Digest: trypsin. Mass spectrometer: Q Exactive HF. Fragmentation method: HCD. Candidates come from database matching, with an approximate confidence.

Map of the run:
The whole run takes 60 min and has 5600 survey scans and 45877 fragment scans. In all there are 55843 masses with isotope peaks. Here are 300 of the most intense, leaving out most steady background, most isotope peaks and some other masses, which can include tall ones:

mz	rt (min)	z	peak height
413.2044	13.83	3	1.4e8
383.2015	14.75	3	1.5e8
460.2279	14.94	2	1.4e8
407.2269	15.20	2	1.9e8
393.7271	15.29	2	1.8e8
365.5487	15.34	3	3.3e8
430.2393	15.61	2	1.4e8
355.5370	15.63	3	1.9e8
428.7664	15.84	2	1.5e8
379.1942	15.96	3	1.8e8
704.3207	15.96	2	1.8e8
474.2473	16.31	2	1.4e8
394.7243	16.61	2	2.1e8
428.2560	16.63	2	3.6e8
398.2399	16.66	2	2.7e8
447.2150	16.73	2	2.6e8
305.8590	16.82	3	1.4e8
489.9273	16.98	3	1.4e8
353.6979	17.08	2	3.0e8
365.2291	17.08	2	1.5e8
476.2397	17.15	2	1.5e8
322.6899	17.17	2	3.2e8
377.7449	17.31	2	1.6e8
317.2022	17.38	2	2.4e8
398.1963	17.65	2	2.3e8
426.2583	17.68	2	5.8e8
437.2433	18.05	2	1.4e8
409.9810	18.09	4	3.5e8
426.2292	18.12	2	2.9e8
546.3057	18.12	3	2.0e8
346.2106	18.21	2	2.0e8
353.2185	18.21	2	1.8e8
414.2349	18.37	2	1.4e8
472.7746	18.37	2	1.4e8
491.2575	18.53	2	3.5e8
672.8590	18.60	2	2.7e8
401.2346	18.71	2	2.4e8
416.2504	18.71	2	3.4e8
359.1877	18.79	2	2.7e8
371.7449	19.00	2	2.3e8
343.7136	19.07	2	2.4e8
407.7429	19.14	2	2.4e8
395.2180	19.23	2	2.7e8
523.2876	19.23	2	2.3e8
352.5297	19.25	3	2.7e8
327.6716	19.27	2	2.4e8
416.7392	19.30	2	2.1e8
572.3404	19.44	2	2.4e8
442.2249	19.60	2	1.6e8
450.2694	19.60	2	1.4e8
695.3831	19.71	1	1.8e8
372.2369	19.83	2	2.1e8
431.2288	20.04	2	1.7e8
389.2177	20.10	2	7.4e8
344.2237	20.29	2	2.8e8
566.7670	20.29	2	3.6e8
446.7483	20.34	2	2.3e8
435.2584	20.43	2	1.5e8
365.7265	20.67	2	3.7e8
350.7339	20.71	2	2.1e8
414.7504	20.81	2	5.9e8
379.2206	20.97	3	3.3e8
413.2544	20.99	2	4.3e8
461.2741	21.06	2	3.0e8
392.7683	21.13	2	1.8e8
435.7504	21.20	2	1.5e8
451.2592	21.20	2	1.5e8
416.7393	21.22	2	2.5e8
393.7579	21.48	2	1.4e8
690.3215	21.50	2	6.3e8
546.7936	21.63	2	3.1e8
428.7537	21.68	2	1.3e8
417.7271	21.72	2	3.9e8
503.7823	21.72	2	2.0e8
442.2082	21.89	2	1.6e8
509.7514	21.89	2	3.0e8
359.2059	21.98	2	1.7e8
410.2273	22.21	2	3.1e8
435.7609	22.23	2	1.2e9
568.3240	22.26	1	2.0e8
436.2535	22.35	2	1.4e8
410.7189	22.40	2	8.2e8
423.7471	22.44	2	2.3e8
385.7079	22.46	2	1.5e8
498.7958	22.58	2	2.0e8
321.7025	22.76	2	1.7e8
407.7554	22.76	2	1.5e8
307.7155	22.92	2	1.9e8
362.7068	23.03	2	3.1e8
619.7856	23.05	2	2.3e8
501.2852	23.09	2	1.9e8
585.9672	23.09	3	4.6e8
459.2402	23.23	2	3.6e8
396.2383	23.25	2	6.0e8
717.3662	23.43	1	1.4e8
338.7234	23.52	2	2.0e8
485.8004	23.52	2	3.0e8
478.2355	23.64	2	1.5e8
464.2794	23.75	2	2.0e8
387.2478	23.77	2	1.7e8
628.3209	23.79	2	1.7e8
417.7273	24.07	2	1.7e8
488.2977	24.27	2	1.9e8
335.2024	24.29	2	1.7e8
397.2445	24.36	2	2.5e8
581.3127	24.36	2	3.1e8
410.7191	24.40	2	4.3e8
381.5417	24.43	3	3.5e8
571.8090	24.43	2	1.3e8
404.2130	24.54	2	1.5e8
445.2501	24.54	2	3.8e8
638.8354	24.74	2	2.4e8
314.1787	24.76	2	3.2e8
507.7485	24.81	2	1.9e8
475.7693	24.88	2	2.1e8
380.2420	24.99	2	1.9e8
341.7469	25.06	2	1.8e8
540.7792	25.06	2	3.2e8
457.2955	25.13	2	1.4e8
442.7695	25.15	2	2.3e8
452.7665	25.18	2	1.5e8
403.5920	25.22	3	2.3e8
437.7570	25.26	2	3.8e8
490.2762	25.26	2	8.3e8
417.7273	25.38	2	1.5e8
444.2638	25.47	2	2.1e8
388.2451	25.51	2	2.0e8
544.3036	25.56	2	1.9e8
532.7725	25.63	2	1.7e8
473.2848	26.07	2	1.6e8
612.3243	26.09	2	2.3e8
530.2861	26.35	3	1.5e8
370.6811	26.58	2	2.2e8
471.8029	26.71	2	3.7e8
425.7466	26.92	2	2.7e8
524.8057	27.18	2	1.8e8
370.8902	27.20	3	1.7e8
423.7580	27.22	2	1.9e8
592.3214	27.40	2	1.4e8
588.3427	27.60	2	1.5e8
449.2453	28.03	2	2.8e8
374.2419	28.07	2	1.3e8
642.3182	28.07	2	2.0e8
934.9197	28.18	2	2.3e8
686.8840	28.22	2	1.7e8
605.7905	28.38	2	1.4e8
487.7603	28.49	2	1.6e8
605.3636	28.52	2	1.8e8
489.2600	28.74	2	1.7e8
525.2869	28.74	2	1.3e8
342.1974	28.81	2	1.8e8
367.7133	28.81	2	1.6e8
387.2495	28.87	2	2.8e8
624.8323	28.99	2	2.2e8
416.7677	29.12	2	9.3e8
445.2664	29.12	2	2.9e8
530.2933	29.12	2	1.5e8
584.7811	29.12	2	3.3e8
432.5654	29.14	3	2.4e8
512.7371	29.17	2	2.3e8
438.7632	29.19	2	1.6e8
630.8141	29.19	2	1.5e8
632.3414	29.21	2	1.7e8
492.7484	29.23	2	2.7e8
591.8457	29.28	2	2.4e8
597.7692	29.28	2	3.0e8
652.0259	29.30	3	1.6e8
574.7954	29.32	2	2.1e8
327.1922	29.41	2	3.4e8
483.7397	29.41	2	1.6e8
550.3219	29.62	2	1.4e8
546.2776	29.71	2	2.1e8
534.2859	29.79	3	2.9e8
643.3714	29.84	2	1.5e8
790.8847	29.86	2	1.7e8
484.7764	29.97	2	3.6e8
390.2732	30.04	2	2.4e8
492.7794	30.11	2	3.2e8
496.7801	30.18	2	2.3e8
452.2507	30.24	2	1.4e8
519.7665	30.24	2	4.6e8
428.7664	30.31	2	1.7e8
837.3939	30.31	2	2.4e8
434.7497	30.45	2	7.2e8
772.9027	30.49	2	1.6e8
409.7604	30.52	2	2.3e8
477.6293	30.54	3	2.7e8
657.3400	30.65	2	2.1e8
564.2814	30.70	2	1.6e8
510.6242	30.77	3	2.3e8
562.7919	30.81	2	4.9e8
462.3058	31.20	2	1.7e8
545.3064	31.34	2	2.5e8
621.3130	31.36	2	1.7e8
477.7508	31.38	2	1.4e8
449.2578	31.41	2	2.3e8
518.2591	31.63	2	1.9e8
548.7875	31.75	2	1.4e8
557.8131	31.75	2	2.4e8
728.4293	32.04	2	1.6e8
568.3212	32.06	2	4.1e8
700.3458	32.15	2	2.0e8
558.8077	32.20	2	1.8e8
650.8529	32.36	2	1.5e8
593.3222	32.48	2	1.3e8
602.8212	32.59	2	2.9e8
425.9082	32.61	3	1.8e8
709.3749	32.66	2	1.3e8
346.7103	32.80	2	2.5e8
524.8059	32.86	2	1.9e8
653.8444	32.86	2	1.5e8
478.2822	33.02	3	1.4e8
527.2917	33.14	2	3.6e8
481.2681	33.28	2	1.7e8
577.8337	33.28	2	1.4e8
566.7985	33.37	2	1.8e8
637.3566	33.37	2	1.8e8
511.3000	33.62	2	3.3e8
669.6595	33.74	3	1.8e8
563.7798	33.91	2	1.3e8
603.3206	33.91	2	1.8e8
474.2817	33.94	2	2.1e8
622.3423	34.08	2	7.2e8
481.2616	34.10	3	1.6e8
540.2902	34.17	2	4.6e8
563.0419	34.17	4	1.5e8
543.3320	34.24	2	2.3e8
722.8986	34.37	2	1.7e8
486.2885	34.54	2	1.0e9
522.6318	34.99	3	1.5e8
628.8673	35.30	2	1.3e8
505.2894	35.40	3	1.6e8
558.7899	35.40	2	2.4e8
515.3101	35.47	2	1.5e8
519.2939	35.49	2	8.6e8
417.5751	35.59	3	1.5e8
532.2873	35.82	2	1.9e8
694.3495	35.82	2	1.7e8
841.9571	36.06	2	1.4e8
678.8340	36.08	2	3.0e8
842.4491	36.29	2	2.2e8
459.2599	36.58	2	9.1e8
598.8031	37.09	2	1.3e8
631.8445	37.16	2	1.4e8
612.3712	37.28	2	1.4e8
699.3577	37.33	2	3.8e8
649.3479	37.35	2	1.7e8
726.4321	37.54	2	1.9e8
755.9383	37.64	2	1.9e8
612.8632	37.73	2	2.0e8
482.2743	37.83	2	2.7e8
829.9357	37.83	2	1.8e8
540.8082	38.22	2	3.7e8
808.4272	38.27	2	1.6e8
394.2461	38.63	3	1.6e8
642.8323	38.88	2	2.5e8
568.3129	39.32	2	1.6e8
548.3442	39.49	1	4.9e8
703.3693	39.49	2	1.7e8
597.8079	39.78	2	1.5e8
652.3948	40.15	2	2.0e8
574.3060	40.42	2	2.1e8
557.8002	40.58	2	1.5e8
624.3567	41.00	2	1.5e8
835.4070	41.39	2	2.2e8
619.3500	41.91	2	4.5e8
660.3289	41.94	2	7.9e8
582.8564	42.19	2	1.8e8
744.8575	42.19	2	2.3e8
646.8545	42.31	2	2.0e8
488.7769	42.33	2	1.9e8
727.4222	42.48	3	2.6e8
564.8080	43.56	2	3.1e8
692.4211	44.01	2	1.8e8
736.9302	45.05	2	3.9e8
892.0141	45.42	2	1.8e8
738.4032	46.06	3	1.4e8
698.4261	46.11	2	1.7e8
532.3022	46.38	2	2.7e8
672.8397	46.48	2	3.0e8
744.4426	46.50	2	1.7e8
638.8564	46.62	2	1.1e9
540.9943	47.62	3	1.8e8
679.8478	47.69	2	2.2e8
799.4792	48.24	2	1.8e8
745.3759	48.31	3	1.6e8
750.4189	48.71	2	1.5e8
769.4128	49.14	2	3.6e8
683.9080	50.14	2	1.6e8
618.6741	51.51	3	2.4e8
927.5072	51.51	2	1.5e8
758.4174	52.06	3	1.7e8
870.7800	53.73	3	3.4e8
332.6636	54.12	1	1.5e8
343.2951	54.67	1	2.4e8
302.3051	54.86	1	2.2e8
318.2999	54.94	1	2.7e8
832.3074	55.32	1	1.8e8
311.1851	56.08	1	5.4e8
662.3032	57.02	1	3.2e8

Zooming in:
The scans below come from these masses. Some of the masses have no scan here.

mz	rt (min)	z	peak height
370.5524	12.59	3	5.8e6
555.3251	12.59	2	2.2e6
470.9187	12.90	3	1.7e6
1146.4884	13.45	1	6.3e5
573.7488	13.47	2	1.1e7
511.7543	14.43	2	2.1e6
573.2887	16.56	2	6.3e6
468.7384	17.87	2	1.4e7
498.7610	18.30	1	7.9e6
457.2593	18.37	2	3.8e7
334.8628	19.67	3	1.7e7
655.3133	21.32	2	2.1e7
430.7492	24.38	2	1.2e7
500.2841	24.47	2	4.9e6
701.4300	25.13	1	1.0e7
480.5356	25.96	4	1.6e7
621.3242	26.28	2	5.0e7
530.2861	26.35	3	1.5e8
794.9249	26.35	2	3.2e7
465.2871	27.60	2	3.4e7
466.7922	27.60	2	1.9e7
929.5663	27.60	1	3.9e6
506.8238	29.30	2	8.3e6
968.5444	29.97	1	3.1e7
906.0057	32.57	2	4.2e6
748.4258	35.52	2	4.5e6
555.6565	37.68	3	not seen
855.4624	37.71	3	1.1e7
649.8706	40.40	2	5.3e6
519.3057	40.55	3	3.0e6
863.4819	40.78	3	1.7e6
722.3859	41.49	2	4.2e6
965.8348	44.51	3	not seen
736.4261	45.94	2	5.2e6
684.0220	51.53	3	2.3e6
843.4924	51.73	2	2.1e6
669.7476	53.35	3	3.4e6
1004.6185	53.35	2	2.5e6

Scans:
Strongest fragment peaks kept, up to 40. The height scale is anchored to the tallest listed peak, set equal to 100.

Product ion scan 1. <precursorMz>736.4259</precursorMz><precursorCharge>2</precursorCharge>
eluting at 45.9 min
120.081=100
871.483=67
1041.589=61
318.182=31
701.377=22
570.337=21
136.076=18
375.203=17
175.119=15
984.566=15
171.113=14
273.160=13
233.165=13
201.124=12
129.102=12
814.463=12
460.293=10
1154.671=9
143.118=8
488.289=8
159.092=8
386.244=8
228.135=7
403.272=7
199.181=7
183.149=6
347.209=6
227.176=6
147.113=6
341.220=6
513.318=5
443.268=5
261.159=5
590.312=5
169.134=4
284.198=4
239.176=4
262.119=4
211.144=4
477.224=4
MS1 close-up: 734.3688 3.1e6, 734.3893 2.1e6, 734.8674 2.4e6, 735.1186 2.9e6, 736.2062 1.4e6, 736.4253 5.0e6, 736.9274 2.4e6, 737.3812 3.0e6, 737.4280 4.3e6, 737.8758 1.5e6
Annotated peaks:
ion	m/z
Imm-F	120.081
y9	871.483
y11	1041.589
b3	318.182
y7	701.377
y6	570.337
internal-GFIG	375.203
y1	175.119
y10	984.566
b2	171.113
internal-FI-CO	233.165
y8	814.463
a5	460.293
y12	1154.671
a2	143.118
b5	488.289
internal-GIG	228.135
internal-PL-CO	183.149
internal-IGIG	341.220
y5	513.318
internal-FI	261.159
internal-IGI	284.198
internal-PL	211.144
Plausible peptides:
1) IGFIGIGLMGGPLAR (0.99)

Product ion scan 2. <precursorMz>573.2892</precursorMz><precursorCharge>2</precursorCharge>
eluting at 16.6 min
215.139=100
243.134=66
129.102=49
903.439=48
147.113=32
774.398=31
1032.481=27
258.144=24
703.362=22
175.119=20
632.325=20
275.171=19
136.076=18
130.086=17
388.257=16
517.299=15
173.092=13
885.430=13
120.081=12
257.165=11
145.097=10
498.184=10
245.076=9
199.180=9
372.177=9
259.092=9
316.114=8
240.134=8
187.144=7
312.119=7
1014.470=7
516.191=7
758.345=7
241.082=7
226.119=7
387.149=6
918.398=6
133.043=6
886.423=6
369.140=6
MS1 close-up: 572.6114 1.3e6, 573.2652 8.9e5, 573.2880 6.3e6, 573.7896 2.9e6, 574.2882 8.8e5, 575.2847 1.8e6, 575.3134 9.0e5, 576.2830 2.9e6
Annotated peaks:
ion	m/z
a2	215.139
b2	243.134
y1-H2O	129.102
y8	903.439
y1	147.113
y7	774.398
y9	1032.481
y2-NH3	258.144
y6	703.362
y5	632.325
y2	275.171
y1-NH3	130.086
y3	388.257
y4	517.299
y8-H2O	885.430
internal-DE	245.076
b3	372.177
internal-EE	259.092
internal-ADE	316.114
y9-H2O	1014.470
internal-EE-H2O	241.082
internal-EAAD	387.149
y8-NH3	886.423
Plausible peptides:
1) IEEAADELQK (0.99)

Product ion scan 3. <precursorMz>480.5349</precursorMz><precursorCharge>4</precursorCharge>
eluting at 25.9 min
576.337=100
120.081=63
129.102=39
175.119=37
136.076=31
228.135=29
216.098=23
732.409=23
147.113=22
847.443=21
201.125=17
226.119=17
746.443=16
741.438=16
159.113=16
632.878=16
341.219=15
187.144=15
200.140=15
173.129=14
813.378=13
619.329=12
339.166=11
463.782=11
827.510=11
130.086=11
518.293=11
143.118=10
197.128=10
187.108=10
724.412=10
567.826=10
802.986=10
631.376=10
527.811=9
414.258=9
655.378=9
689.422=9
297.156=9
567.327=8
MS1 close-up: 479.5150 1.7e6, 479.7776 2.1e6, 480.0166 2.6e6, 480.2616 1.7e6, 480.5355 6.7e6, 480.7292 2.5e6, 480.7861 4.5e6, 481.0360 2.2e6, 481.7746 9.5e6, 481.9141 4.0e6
Annotated peaks:
ion	m/z
y10 2+	576.337
y1	175.119
y13 2+	746.443
y6	741.438
a2	159.113
y11 2+	632.878
internal-LNL	341.219
y8 2+	463.782
b2	187.108
y6-NH3	724.412
y10-NH3 2+	567.826
y14 2+	802.986
y9 2+	527.811
b6	655.378
y12 2+	689.422
b3-H2O	297.156
y10-H2O 2+	567.327
Plausible peptides:
1) VSQLNLLPQGKPEALRR (0.99)

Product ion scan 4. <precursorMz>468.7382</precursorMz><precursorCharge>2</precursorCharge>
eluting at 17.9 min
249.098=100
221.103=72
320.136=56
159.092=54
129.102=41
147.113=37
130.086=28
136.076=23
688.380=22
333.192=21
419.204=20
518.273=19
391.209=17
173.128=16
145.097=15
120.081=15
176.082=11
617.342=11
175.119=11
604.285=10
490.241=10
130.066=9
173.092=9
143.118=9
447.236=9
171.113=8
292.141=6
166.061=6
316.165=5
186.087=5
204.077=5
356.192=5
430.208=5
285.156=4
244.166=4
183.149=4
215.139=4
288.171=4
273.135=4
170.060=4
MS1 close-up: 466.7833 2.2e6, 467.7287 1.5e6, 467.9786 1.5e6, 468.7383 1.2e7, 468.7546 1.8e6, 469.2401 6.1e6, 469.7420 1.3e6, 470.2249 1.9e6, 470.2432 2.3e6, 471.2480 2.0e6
Annotated peaks:
ion	m/z
b2	249.098
a2	221.103
b3	320.136
Imm-W	159.092
y1-H2O	129.102
y1	147.113
y1-NH3	130.086
y6	688.380
y2	333.192
b4	419.204
y4	518.273
a4	391.209
y5	617.342
b6	604.285
b5	490.241
internal-AV-CO	143.118
y3	447.236
internal-AV	171.113
a3	292.141
y2-NH3	316.165
internal-AN	186.087
internal-AVAN	356.192
y3-NH3	430.208
internal-VAN	285.156
Plausible peptides:
1) (pyro)-QHAVANWK (0.99)

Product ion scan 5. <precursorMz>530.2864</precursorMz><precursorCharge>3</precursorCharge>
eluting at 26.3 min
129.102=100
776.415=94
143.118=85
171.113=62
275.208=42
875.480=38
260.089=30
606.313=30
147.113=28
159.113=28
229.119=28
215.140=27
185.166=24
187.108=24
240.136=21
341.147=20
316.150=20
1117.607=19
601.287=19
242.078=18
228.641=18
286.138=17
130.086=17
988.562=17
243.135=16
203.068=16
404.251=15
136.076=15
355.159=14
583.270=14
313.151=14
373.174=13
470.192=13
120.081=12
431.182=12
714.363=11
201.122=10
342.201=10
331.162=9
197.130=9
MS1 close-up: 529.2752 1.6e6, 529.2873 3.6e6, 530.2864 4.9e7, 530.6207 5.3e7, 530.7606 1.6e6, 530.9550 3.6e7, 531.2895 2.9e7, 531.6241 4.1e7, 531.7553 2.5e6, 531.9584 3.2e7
Annotated peaks:
ion	m/z
y1-H2O	129.102
y7	776.415
a2	143.118
b2	171.113
y2	275.208
y8	875.480
internal-GDS	260.089
y5	606.313
y1	147.113
internal-SV-CO	159.113
internal-VE	229.119
internal-EI-CO	215.140
internal-SV	187.108
internal-SVE	316.150
y10	1117.607
b6	601.287
internal-GDS-H2O	242.078
b3	286.138
y1-NH3	130.086
y9	988.562
internal-EI	243.135
internal-DS	203.068
y3	404.251
b4-H2O	355.159
b6-H2O	583.270
b4	373.174
b7	714.363
internal-LS	201.122
internal-VEI	342.201
Plausible peptides:
1) LGDSVEIVGLSDEKK (0.99)

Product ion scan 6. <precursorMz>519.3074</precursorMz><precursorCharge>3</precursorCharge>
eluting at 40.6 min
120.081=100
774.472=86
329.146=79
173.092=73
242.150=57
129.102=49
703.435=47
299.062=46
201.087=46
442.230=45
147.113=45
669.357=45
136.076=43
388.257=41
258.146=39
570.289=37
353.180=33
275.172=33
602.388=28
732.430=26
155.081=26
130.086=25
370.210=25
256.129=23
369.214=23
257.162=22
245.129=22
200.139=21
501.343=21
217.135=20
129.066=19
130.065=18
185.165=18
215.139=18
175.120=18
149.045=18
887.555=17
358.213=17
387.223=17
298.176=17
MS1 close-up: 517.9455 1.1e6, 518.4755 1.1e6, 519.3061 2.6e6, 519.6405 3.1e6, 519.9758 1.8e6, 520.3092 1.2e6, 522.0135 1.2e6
Annotated peaks:
ion	m/z
y7	774.472
b3	329.146
a2	173.092
internal-QL	242.150
y1-H2O	129.102
y6	703.435
b2	201.087
b4	442.230
y1	147.113
b6	669.357
y3	388.257
y2-NH3	258.146
b5	570.289
y2	275.172
y5	602.388
y1-NH3	130.086
internal-QLQ	370.210
y2-H2O	257.162
y4	501.343
internal-TL	215.139
y8	887.555
internal-IATT	387.223
Plausible peptides:
1) AEQLQVIATTLLQK (0.99)

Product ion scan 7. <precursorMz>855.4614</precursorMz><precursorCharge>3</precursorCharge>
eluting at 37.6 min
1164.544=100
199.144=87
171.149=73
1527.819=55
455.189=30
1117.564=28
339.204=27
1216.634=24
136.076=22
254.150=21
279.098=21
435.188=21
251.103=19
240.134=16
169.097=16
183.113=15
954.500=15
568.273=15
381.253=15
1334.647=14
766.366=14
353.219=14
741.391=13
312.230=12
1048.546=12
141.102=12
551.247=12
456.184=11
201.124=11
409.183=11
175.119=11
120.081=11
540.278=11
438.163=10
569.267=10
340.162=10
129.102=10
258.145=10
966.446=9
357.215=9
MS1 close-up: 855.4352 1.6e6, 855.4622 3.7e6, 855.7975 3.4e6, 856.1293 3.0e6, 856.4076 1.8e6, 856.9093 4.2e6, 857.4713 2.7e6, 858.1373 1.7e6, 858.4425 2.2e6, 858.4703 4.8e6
Annotated peaks:
ion	m/z
b2	199.144
a2	171.149
y13	1527.819
internal-PAGND	455.189
y9	1117.564
y10	1216.634
Imm-Y	136.076
internal-APA	240.134
internal-AP	169.097
internal-IS-H2O	183.113
y8	954.500
internal-PAGNDL	568.273
b4-H2O	381.253
y6	741.391
b3	312.230
internal-AP-CO	141.102
internal-IS	201.124
internal-PAGN	340.162
y1-H2O	129.102
Plausible peptides:
1) VVISAPAGNDLPTIVYNVNHETLK (0.90)

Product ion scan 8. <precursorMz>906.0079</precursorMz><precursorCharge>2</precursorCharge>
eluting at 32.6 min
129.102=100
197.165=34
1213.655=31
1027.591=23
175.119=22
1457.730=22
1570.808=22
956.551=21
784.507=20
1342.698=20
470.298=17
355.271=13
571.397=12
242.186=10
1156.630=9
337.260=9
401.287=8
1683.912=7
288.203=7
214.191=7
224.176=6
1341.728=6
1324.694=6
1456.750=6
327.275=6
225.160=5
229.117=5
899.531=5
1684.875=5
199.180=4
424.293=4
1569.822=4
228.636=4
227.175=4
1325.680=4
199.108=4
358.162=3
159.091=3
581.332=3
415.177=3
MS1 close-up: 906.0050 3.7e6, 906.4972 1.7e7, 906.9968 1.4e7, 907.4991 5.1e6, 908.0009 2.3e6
Annotated peaks:
ion	m/z
y12	1213.655
y10	1027.591
y1	175.119
y9	956.551
y7	784.507
b4	470.298
b3	355.271
y5	571.397
b2	242.186
y11	1156.630
b3-H2O	337.260
y3	401.287
y2	288.203
a2	214.191
b2-H2O	224.176
y13-NH3	1324.694
y14	1456.750
a3	327.275
b2-NH3	225.160
internal-LD	229.117
y8	899.531
internal-LL-CO	199.180
y15	1569.822
internal-LL	227.175
b5-NH3	581.332
Plausible peptides:
1) KLLDQGEAGDNVGLLLR (0.99)

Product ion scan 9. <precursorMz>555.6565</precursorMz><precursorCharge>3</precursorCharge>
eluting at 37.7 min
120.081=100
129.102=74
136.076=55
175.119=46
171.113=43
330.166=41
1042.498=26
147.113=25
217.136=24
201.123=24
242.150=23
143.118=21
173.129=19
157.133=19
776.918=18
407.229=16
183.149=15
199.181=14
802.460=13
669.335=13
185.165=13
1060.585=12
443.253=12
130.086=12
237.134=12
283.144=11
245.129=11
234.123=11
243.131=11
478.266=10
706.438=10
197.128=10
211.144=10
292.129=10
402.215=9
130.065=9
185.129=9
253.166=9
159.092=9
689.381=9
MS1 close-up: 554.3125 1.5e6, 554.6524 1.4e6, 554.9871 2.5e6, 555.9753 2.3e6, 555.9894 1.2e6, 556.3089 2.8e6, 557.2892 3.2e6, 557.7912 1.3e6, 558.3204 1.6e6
Annotated peaks:
ion	m/z
Imm-F	120.081
y1-H2O	129.102
Imm-Y	136.076
y1	147.113
y3	407.229
y9	1060.585
y1-NH3	130.086
a2	234.123
y4	478.266
Plausible peptides:
1) NFVLKPLMQIAPYK via the M+3 peak (0.80)

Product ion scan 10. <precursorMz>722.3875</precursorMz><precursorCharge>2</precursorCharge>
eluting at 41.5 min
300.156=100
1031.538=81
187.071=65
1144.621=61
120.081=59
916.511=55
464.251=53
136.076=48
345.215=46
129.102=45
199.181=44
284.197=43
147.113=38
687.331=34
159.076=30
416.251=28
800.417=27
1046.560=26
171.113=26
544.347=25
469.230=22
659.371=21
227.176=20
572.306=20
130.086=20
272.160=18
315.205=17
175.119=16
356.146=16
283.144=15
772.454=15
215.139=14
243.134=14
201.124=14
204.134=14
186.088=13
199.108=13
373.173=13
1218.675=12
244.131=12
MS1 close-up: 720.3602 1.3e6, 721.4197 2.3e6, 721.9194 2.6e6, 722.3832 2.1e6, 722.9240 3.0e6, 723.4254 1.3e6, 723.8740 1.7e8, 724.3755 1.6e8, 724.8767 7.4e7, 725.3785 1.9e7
Annotated peaks:
ion	m/z
b3	300.156
y10	1031.538
b2	187.071
y11	1144.621
y9	916.511
y3	345.215
y1-H2O	129.102
internal-IL-CO	199.181
y1	147.113
a2	159.076
y4	416.251
internal-PT-CO	171.113
y5	544.347
y6	659.371
internal-IL	227.176
y1-NH3	130.086
a3	272.160
y7	772.454
internal-SI	201.124
internal-PT	199.108
internal-LDGS	373.173
internal-DK	244.131
Plausible peptides:
1) DAILDGSIDKAPTK (0.99)

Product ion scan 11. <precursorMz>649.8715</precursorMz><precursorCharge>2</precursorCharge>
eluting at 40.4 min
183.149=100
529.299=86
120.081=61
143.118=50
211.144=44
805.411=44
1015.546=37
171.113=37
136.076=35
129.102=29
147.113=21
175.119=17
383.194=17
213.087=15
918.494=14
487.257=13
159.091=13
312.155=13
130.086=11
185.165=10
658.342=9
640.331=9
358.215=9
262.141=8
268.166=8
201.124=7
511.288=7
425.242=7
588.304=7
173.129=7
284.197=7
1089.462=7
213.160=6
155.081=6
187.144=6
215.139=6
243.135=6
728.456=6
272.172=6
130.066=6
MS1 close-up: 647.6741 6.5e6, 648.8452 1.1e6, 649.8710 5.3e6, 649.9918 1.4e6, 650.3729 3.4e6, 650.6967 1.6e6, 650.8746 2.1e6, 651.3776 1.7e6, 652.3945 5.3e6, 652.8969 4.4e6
Annotated peaks:
ion	m/z
internal-IP-CO	183.149
y5	529.299
Imm-F	120.081
a2	143.118
internal-IP	211.144
y7	805.411
y9	1015.546
b2	171.113
y1-H2O	129.102
y1	147.113
internal-PGLD	383.194
y8	918.494
internal-PIFE	487.257
y1-NH3	130.086
y6	658.342
y6-H2O	640.331
internal-PIF	358.215
y2	262.141
internal-PGL	268.166
y5-H2O	511.288
b3	284.197
internal-PG	155.081
Plausible peptides:
1) GIIPIFEPGLDK (0.99)

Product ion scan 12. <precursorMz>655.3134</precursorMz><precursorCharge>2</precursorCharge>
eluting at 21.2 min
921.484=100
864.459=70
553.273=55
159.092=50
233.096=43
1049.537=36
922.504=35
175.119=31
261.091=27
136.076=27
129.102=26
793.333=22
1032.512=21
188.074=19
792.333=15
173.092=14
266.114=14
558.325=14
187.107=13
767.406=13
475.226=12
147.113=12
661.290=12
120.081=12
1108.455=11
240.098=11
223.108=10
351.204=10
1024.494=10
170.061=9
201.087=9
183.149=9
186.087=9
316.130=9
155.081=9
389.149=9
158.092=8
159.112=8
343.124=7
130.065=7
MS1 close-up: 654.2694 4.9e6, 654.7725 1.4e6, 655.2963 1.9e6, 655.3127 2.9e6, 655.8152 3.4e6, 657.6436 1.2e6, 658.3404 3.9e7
Annotated peaks:
ion	m/z
y9	921.484
y8	864.459
y5	553.273
a2	233.096
y10	1049.537
y1	175.119
b2	261.091
Imm-Y	136.076
y10-NH3	1032.512
y7	767.406
internal-QG	186.087
internal-GP	155.081
b3	389.149
y1-NH3	158.092
Plausible peptides:
1) MEQGPLTGSYAR (0.99)

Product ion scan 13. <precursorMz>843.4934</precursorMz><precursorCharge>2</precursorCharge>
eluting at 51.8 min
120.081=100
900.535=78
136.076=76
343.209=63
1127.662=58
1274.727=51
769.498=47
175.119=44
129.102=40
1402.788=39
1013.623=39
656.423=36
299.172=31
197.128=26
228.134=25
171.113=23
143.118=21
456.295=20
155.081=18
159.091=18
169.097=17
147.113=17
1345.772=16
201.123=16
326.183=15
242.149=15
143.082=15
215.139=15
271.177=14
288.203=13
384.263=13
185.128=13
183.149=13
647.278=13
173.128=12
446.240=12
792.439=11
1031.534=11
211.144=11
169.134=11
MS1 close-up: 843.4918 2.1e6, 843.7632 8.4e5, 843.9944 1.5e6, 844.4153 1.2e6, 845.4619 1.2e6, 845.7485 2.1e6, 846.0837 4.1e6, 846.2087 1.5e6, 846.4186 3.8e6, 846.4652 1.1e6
Annotated peaks:
ion	m/z
Imm-F	120.081
y8	900.535
y3	343.209
y10	1127.662
y11	1274.727
y7	769.498
y1	175.119
y13	1402.788
y9	1013.623
internal-GIGA	299.172
internal-NL	228.134
b2	171.113
a2	143.118
y4	456.295
internal-PA	169.097
y12	1345.772
internal-LS	201.123
y3-NH3	326.183
internal-IGA	242.149
internal-LP-CO	183.149
internal-LS-CO	173.128
internal-AFNL	446.240
internal-LP	211.144
Plausible peptides:
1) LGIGAFNLMLSLLPAR (0.99)

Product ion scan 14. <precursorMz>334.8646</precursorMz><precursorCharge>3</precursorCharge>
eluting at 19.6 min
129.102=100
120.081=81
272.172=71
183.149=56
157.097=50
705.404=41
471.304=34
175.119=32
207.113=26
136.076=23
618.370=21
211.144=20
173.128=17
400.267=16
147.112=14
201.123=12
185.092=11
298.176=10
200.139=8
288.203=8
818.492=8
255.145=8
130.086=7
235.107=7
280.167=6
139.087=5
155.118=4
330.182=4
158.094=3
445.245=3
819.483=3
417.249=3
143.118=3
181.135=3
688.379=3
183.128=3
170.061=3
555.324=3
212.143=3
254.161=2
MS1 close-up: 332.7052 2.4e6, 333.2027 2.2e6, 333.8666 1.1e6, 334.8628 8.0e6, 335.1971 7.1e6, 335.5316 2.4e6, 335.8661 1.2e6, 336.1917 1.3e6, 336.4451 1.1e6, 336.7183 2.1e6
Annotated peaks:
ion	m/z
Imm-F	120.081
y2	272.172
internal-PL-CO	183.149
a2	157.097
y6	705.404
y4	471.304
y1	175.119
internal-SF-CO	207.113
y5	618.370
internal-PL	211.144
internal-LS-CO	173.128
y3	400.267
internal-LS	201.123
b2	185.092
b3	298.176
internal-AK	200.139
y7	818.492
y2-NH3	255.145
internal-SF	235.107
b3-H2O	280.167
y1-NH3	158.094
internal-PLSF	445.245
y6-NH3	688.379
y2-H2O	254.161
Plausible peptides:
1) SPLSFAKPR (0.90)

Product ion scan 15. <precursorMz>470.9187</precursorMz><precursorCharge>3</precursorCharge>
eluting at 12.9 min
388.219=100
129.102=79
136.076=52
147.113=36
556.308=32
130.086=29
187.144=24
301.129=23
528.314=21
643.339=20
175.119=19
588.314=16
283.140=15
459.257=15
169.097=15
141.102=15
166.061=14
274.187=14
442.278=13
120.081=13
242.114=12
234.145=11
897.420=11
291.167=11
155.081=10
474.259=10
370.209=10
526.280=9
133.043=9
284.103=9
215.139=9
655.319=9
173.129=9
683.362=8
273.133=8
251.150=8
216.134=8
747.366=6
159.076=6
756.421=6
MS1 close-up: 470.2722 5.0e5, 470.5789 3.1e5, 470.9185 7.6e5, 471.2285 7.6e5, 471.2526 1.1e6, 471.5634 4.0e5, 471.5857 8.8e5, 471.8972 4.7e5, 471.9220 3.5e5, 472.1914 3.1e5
Annotated peaks:
ion	m/z
y4	388.219
y1-H2O	129.102
y1	147.113
y6	556.308
y1-NH3	130.086
y7	643.339
y5	459.257
internal-PGS	242.114
y2	234.145
y3	291.167
y4-H2O	370.209
b4	526.280
b5	655.319
y2-H2O	216.134
y8	756.421
Plausible peptides:
1) M(ox)KLHELSPAPGSK (0.99)

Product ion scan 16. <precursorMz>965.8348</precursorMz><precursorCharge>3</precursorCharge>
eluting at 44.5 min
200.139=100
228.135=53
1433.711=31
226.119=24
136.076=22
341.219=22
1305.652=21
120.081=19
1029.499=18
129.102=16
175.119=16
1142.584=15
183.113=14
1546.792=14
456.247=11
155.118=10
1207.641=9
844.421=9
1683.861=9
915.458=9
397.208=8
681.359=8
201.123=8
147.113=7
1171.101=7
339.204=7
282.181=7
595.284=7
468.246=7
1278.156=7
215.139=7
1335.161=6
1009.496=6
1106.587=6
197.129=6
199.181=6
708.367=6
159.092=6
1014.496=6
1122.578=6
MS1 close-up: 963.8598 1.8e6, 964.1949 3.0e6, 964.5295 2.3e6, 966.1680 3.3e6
Annotated peaks:
ion	m/z
a2	200.139
b2	228.135
y11	1433.711
Imm-Y	136.076
b3	341.219
y10	1305.652
y8	1029.499
y1	175.119
y9	1142.584
internal-SL-H2O	183.113
y12	1546.792
b4	456.247
y6	844.421
y13	1683.861
y7	915.458
y5	681.359
internal-SL	201.123
y19 2+	1171.101
y21 2+	1278.156
internal-TI	215.139
internal-TI-H2O	197.129
y16 2+	1014.496
Plausible peptides:
1) NLIDVSLLSQEHIQYLNAYYETIR (0.99)

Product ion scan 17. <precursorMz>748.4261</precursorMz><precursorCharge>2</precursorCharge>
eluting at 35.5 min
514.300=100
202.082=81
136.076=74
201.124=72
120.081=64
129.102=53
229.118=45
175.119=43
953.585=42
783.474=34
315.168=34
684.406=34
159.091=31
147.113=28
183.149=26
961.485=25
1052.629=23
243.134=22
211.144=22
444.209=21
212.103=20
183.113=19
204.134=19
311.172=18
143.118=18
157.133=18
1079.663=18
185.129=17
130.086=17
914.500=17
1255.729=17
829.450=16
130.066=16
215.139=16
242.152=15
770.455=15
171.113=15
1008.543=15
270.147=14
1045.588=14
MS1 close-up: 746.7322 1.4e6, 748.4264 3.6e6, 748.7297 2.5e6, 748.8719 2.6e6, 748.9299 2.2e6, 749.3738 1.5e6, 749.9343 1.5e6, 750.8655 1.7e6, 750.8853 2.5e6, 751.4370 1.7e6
Annotated peaks:
ion	m/z
y5	514.300
b2	202.082
y1-H2O	129.102
y10	953.585
y8	783.474
b3	315.168
y7	684.406
y1	147.113
b4	444.209
y2	204.134
internal-PNV	311.172
y1-NH3	130.086
Plausible peptides:
1) SNLEVGIVGLPNVGK (0.99)

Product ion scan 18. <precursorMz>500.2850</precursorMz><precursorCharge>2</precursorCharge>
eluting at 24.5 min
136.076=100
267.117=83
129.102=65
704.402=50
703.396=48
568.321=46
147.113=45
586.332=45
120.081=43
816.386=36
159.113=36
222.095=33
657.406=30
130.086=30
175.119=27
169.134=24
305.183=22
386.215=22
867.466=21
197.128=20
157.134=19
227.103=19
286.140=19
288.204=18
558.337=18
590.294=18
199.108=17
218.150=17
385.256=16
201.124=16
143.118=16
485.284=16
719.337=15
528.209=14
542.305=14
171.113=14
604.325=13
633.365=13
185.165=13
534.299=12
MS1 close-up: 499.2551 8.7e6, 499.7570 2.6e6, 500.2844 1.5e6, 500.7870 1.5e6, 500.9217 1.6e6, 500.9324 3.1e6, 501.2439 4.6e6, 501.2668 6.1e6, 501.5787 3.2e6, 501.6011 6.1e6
Annotated peaks:
ion	m/z
y1-H2O	129.102
y1	147.113
y1-NH3	130.086
y4-H2O	485.284
Plausible peptides:
1) APTQVIWGK (0.60)

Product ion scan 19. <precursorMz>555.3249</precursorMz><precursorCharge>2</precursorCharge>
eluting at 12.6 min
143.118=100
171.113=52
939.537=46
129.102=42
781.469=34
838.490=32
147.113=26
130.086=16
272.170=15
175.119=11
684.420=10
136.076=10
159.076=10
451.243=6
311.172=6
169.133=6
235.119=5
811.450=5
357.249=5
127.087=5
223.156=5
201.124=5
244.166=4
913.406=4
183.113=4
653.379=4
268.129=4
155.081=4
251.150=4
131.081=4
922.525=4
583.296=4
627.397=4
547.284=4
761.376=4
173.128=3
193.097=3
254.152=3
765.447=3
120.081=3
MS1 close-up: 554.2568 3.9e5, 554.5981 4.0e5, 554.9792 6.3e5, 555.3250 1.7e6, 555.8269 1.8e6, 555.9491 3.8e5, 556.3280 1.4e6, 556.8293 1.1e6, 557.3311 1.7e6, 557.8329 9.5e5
Annotated peaks:
ion	m/z
a2	143.118
b2	171.113
y9	939.537
y1-H2O	129.102
y7	781.469
y8	838.490
y1	147.113
y1-NH3	130.086
y6	684.420
internal-TG	159.076
b4-H2O	311.172
y3	357.249
internal-GP-CO	127.087
internal-VT	201.124
a3	244.166
internal-VT-H2O	183.113
internal-GP	155.081
internal-TG-CO	131.081
y5	627.397
internal-VT-CO	173.128
b3-H2O	254.152
Plausible peptides:
1) AVTGPGNRPLK (0.99)

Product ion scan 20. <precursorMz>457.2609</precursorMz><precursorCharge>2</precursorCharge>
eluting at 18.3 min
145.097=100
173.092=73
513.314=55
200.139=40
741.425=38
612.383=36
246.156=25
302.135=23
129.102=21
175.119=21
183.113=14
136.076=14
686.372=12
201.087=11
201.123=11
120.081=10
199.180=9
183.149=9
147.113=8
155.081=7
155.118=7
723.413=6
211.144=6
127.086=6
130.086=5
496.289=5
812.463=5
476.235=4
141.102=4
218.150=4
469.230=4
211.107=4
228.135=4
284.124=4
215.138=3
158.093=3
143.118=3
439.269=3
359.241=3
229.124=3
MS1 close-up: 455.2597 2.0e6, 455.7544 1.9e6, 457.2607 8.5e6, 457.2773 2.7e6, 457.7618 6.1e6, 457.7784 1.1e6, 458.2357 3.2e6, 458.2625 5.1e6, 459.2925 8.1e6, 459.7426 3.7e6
Annotated peaks:
ion	m/z
a2	145.097
b2	173.092
y5	513.314
y7	741.425
y6	612.383
y2	246.156
b3	302.135
y1	175.119
internal-AE	201.087
internal-PL-CO	183.149
b2-H2O	155.081
y7-H2O	723.413
internal-PL	211.144
y5-NH3	496.289
y8	812.463
b3-H2O	284.124
y1-NH3	158.093
y4-NH3	439.269
y3	359.241
Plausible peptides:
1) TAEVGPLAR (0.99)

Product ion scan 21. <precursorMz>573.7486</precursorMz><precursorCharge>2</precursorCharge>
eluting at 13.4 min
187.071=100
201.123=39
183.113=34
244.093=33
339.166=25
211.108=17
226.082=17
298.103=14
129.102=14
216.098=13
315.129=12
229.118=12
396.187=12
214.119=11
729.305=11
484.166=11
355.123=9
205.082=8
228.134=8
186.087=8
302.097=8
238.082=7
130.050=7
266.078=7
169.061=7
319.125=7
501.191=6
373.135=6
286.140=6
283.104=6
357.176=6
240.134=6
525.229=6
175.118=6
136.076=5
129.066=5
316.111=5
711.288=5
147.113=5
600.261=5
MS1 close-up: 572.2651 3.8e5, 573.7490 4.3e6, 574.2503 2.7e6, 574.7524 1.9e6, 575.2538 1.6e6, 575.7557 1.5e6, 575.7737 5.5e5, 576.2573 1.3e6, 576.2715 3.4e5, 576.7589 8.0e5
Annotated peaks:
ion	m/z
y2-H2O	187.071
a2	201.123
internal-NE	244.093
b3-H2O	339.166
b2-H2O	211.108
internal-NE-H2O	226.082
internal-EGE-H2O	298.103
internal-NE-CO	216.098
internal-QGE	315.129
b2	229.118
b4-H2O	396.187
internal-VN	214.119
b7	729.305
y2	205.082
internal-VQ	228.134
internal-QG	186.087
y3-NH3	302.097
y3	319.125
internal-GEGE	373.135
internal-GEV	286.140
b3	357.176
b5-H2O	525.229
internal-EGE	316.111
b7-H2O	711.288
b6	600.261
Plausible peptides:
1) EVQGEGEVNEG (0.95)

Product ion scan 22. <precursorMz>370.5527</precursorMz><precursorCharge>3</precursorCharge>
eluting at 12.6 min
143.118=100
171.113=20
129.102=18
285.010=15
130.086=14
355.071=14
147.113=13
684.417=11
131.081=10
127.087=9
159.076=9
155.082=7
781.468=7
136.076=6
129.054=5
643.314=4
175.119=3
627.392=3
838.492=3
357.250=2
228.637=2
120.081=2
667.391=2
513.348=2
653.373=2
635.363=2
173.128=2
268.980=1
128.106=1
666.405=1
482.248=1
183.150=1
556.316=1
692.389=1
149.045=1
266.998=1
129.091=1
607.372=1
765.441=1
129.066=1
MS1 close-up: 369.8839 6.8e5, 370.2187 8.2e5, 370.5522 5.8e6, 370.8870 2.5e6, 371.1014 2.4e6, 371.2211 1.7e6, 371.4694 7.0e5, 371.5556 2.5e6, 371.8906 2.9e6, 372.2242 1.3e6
The same neutral mass as scan 19, in a different charge state and at about the same time. Recurring here: scan 19's b2, y1, y3, y5, y6, y7 and y8.
Annotated peaks:
ion	m/z
a2	143.118
b2	171.113
y1-H2O	129.102
y1-NH3	130.086
y1	147.113
y6	684.417
internal-TG-CO	131.081
internal-GP-CO	127.087
internal-TG	159.076
internal-GP	155.082
y7	781.468
y5	627.392
y8	838.492
y3	357.250
y6-NH3	667.391
y4	513.348
internal-PGNRPL	635.363
Plausible peptides:
1) AVTGPGNRPLK (0.99)

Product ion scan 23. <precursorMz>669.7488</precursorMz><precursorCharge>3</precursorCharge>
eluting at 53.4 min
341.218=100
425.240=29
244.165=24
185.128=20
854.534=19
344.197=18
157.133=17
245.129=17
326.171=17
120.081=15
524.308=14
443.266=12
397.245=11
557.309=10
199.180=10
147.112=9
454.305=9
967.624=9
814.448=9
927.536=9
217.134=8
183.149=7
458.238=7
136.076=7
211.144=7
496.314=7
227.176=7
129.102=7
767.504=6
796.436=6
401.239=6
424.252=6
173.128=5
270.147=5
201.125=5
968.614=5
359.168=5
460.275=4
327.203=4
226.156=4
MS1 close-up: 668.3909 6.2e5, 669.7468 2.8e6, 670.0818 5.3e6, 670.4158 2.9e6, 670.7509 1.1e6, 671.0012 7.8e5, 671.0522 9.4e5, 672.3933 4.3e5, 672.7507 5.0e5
Annotated peaks:
ion	m/z
y3	341.218
y2	244.165
b2	185.128
y8	854.534
a2	157.133
internal-LL-CO	199.180
y1	147.112
y4	454.305
y9	967.624
b9	814.448
b10	927.536
internal-LP-CO	183.149
internal-LP	211.144
internal-LL	227.176
y1-H2O	129.102
y7	767.504
b9-H2O	796.436
internal-LISS	401.239
b5-H2O	424.252
internal-SI-CO	173.128
internal-SI	201.125
y2-H2O	226.156
Plausible peptides:
1) LALGSIMAGLLISSLILPPK (0.99)

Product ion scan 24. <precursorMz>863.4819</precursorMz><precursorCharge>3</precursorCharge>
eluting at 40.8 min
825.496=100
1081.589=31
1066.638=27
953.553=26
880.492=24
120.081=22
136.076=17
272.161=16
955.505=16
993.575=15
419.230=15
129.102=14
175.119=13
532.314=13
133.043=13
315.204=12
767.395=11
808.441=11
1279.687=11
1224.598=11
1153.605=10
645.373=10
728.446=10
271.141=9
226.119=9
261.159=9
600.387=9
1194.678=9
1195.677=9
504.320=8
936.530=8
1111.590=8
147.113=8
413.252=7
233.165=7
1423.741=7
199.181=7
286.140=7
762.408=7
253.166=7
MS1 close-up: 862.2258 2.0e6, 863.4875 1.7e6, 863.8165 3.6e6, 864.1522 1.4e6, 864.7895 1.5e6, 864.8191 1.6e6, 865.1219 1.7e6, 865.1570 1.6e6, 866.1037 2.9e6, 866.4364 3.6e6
Annotated peaks:
ion	m/z
y9	825.496
y11	1066.638
y10	953.553
b8	880.492
b9	993.575
y1	175.119
Imm-C(cam)	133.043
b10	1153.605
y8	728.446
internal-VGN	271.141
internal-QP	226.119
y6	600.387
y10-NH3	936.530
y9 2+	413.252
b13	1423.741
internal-LGD	286.140
b2-NH3	253.166
Plausible peptides:
1) LRPEVLGDIC(cam)VGNVLQPGAGALIAR (0.90)
Likely co-fragmented peptide: TGIFILPSDTPVGIPAK (2+), giving y1 147.113, b3 272.161, y3 315.204, b4 419.230, b5 532.314, y11 1081.589, y12 1194.678

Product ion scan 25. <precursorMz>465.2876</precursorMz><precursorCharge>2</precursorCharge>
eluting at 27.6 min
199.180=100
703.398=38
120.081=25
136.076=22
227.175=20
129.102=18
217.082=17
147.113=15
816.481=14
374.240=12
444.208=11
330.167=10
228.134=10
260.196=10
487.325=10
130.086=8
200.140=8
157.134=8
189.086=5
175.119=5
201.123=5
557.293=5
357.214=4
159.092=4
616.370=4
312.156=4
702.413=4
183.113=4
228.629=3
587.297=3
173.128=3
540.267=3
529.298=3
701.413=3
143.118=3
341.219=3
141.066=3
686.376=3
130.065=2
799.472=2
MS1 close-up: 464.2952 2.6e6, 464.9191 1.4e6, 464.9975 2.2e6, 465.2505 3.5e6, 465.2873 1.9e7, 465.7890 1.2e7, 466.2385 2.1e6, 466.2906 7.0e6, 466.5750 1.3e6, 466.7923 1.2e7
Annotated peaks:
ion	m/z
a2	199.180
y6	703.398
b2	227.175
y1-H2O	129.102
internal-SE	217.082
y1	147.113
y7	816.481
y3	374.240
internal-SELN	444.208
internal-LSE	330.167
internal-LN	228.134
y2	260.196
y4	487.325
y1-NH3	130.086
internal-LN-CO	200.140
internal-SE-CO	189.086
internal-LS	201.123
y3-NH3	357.214
y5	616.370
internal-LSE-H2O	312.156
internal-LS-H2O	183.113
internal-LS-CO	173.128
internal-LNL	341.219
y6-NH3	686.376
Plausible peptides:
1) ILSELNLK (0.99)

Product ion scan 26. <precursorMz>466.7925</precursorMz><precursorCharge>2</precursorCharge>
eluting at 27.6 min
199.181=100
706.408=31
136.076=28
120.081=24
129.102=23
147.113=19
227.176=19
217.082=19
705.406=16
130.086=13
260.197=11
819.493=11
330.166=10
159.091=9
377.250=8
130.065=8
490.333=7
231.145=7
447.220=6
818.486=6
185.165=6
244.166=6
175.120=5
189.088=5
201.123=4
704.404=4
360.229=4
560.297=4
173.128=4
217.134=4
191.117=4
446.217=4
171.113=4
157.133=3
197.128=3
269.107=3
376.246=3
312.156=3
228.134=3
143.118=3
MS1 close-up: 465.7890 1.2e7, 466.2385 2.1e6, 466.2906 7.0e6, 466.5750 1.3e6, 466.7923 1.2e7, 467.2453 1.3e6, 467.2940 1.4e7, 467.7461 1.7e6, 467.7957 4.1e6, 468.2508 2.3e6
Annotated peaks:
ion	m/z
a2	199.181
y1-H2O	129.102
y1	147.113
b2	227.176
y1-NH3	130.086
y2	260.197
internal-LSE	330.166
y4 2+	244.166
internal-LSE-H2O	312.156
Plausible peptides:
1) ILSELNLK via the M+3 peak (0.80)

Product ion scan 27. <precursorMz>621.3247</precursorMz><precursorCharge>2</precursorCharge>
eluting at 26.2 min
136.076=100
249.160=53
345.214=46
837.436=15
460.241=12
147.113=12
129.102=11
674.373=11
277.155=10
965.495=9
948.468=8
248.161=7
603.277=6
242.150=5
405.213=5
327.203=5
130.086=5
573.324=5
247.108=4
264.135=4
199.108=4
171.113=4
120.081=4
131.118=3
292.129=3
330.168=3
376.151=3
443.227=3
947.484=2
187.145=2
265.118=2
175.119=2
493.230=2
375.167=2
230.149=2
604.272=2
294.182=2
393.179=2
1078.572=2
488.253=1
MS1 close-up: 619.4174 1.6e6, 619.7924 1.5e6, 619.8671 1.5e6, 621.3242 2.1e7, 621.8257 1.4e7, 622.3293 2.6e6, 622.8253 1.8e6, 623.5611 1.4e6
Annotated peaks:
ion	m/z
Imm-Y	136.076
a2	249.160
y3	345.214
y7	837.436
y4	460.241
y1	147.113
y1-H2O	129.102
y6	674.373
b2	277.155
y8	965.495
y8-NH3	948.468
y2	248.161
internal-LQ	242.150
b3	405.213
y3-H2O	327.203
y1-NH3	130.086
y5	573.324
internal-YT-H2O	247.108
internal-QY-CO	264.135
internal-PT	199.108
internal-PT-CO	171.113
internal-QY	292.129
internal-TID	330.168
y8-H2O	947.484
internal-YT	265.118
internal-YTID	493.230
internal-QYT-H2O	375.167
y2-H2O	230.149
internal-QYT	393.179
y9	1078.572
Plausible peptides:
1) YLQYTIDPTK (0.99)

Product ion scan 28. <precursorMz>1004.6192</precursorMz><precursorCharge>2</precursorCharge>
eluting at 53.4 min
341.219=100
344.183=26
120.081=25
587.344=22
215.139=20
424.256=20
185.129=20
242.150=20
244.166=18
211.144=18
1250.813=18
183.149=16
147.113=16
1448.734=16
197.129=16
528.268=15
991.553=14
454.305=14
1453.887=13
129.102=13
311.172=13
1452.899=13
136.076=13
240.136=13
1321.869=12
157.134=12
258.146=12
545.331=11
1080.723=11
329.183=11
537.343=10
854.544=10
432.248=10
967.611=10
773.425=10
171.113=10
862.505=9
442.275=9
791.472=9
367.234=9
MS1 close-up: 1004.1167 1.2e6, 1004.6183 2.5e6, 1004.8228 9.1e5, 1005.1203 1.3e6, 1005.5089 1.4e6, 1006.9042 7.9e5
Annotated peaks:
ion	m/z
y3	341.219
b5-H2O	424.256
b2	185.129
internal-ALG	242.150
y2	244.166
internal-LP	211.144
y12	1250.813
internal-LP-CO	183.149
y1	147.113
y4	454.305
y1-H2O	129.102
y14	1452.899
internal-LGS-H2O	240.136
y13	1321.869
a2	157.134
internal-LGS	258.146
y10	1080.723
internal-ALGS	329.183
b6-H2O	537.343
y8	854.544
y9	967.611
internal-LG	171.113
Plausible peptides:
1) LALGSIMAGLLISSLILPPK via the M+1 peak (0.99)

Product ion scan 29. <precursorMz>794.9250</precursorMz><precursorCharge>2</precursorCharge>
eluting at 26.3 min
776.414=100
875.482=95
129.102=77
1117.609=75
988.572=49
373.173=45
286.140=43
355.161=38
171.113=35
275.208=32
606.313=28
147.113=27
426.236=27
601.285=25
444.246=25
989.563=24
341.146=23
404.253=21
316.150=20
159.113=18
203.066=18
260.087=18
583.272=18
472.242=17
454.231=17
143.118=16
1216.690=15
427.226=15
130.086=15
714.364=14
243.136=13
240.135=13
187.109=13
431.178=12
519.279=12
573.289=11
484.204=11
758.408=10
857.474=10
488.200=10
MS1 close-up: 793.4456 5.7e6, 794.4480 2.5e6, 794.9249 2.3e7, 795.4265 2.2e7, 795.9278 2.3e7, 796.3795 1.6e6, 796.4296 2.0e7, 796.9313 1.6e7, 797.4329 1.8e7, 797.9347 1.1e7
Same neutral mass as scan 5, at another charge and at about the same time. Recurring here: scan 5's y1, y2, y3, y5, y7, y8, y9 and y10.
Annotated peaks:
ion	m/z
y7	776.414
y8	875.482
y1-H2O	129.102
y10	1117.609
y9	988.572
b4	373.173
b3	286.140
b4-H2O	355.161
b2	171.113
y2	275.208
y5	606.313
y1	147.113
b6	601.285
a5	444.246
y3	404.253
internal-SVE	316.150
internal-SV-CO	159.113
internal-DS	203.066
internal-GDS	260.087
b6-H2O	583.272
b5	472.242
b5-H2O	454.231
a2	143.118
y11	1216.690
y1-NH3	130.086
b7	714.364
internal-EI	243.136
internal-SV	187.109
internal-DSVE	431.178
y4	519.279
a6	573.289
y7-H2O	758.408
y8-H2O	857.474
Plausible peptides:
1) LGDSVEIVGLSDEKK (0.99)

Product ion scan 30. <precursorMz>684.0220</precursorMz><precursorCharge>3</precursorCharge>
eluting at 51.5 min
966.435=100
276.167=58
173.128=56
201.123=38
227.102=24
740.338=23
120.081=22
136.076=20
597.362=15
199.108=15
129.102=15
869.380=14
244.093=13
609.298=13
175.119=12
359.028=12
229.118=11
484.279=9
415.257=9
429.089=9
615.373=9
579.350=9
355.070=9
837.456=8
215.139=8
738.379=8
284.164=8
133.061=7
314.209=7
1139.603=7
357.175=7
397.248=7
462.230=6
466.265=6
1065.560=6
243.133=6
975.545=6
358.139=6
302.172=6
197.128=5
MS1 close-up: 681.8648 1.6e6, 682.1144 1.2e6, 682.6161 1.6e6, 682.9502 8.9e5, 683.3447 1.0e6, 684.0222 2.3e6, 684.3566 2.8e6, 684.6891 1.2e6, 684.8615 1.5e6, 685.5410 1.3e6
Annotated peaks:
ion	m/z
y8	966.435
y2	276.167
a2	173.128
b2	201.123
internal-PE	227.102
y6	740.338
Imm-F	120.081
b6-H2O	597.362
internal-PE-CO	199.108
y7	869.380
internal-DQ	244.093
y5	609.298
y1	175.119
internal-LD	229.118
b5-H2O	484.279
b4	415.257
b6	615.373
internal-IT	215.139
b3	314.209
internal-LDQ	357.175
b4-H2O	397.248
y4	462.230
internal-ITS	302.172
internal-IT-H2O	197.128
Plausible peptides:
1) TVITSLLDQIPEMFADTR (0.99)

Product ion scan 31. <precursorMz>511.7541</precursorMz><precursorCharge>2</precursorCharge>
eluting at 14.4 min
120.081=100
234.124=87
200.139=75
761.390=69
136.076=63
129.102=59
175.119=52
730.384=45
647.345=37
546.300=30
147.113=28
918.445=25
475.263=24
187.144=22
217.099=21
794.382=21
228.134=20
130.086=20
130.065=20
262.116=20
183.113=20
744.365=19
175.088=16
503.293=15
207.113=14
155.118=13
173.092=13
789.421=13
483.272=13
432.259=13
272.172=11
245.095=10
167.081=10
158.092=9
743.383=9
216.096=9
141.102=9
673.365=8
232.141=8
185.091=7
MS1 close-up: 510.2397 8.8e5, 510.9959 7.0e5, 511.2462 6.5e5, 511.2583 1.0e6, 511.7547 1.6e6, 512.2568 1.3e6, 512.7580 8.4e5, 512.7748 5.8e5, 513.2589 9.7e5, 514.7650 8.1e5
Annotated peaks:
ion	m/z
Imm-F	120.081
a2	234.124
y7	761.390
y1	175.119
y6	647.345
y5	546.300
y4	475.263
b2	262.116
y7-NH3	744.365
internal-TA	173.092
b2-NH3	245.095
y1-NH3	158.092
y7-H2O	743.383
internal-NT	216.096
Plausible peptides:
1) NFNTASNVR (0.99)

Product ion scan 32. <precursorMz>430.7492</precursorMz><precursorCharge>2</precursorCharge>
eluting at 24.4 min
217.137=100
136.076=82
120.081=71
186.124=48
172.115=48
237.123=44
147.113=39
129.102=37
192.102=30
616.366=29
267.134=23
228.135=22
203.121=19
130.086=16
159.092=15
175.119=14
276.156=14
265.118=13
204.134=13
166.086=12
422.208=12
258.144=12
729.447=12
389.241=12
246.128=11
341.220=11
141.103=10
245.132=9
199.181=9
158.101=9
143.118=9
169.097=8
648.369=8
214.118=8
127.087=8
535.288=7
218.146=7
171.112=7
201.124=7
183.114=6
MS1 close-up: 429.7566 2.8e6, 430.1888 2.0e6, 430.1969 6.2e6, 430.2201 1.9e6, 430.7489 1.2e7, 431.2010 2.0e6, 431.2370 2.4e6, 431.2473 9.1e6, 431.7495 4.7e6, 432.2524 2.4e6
Annotated peaks:
ion	m/z
a2	217.137
y1	147.113
y1-H2O	129.102
y6	616.366
internal-GAV	228.135
y1-NH3	130.086
y2	276.156
y2-H2O	258.144
y7	729.447
y3	389.241
internal-LGAV	341.220
b2	245.132
Plausible peptides:
1) MLGAVLEK (0.99)

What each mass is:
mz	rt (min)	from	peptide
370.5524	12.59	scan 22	AVTGPGNRPLK
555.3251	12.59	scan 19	AVTGPGNRPLK
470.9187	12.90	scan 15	M(ox)KLHELSPAPGSK
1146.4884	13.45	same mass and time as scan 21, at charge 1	EVQGEGEVNEG
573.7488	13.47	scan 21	EVQGEGEVNEG
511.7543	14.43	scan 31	NFNTASNVR
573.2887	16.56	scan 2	IEEAADELQK
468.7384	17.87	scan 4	(pyro)-QHAVANWK
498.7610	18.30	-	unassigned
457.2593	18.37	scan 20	TAEVGPLAR
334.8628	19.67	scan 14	SPLSFAKPR
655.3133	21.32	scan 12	MEQGPLTGSYAR
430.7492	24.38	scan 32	MLGAVLEK
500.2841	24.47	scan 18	APTQVIWGK (uncertain)
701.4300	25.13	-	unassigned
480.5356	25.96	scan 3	VSQLNLLPQGKPEALRR
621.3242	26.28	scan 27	YLQYTIDPTK
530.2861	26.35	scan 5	LGDSVEIVGLSDEKK
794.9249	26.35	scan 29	LGDSVEIVGLSDEKK
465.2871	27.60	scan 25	ILSELNLK
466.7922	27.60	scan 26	ILSELNLK via the M+3 peak (uncertain)
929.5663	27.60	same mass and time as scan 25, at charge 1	ILSELNLK
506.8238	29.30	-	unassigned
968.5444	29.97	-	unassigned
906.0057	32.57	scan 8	KLLDQGEAGDNVGLLLR
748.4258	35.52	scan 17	SNLEVGIVGLPNVGK
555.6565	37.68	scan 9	NFVLKPLMQIAPYK via the M+3 peak (uncertain)
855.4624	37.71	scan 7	VVISAPAGNDLPTIVYNVNHETLK
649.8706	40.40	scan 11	GIIPIFEPGLDK
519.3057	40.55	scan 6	AEQLQVIATTLLQK
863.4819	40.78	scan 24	LRPEVLGDIC(cam)VGNVLQPGAGALIAR
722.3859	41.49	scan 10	DAILDGSIDKAPTK
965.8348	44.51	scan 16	NLIDVSLLSQEHIQYLNAYYETIR
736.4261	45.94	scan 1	IGFIGIGLMGGPLAR
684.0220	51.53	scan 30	TVITSLLDQIPEMFADTR
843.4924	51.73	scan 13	LGIGAFNLMLSLLPAR
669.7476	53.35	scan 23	LALGSIMAGLLISSLILPPK
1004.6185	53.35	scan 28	LALGSIMAGLLISSLILPPK via the M+1 peak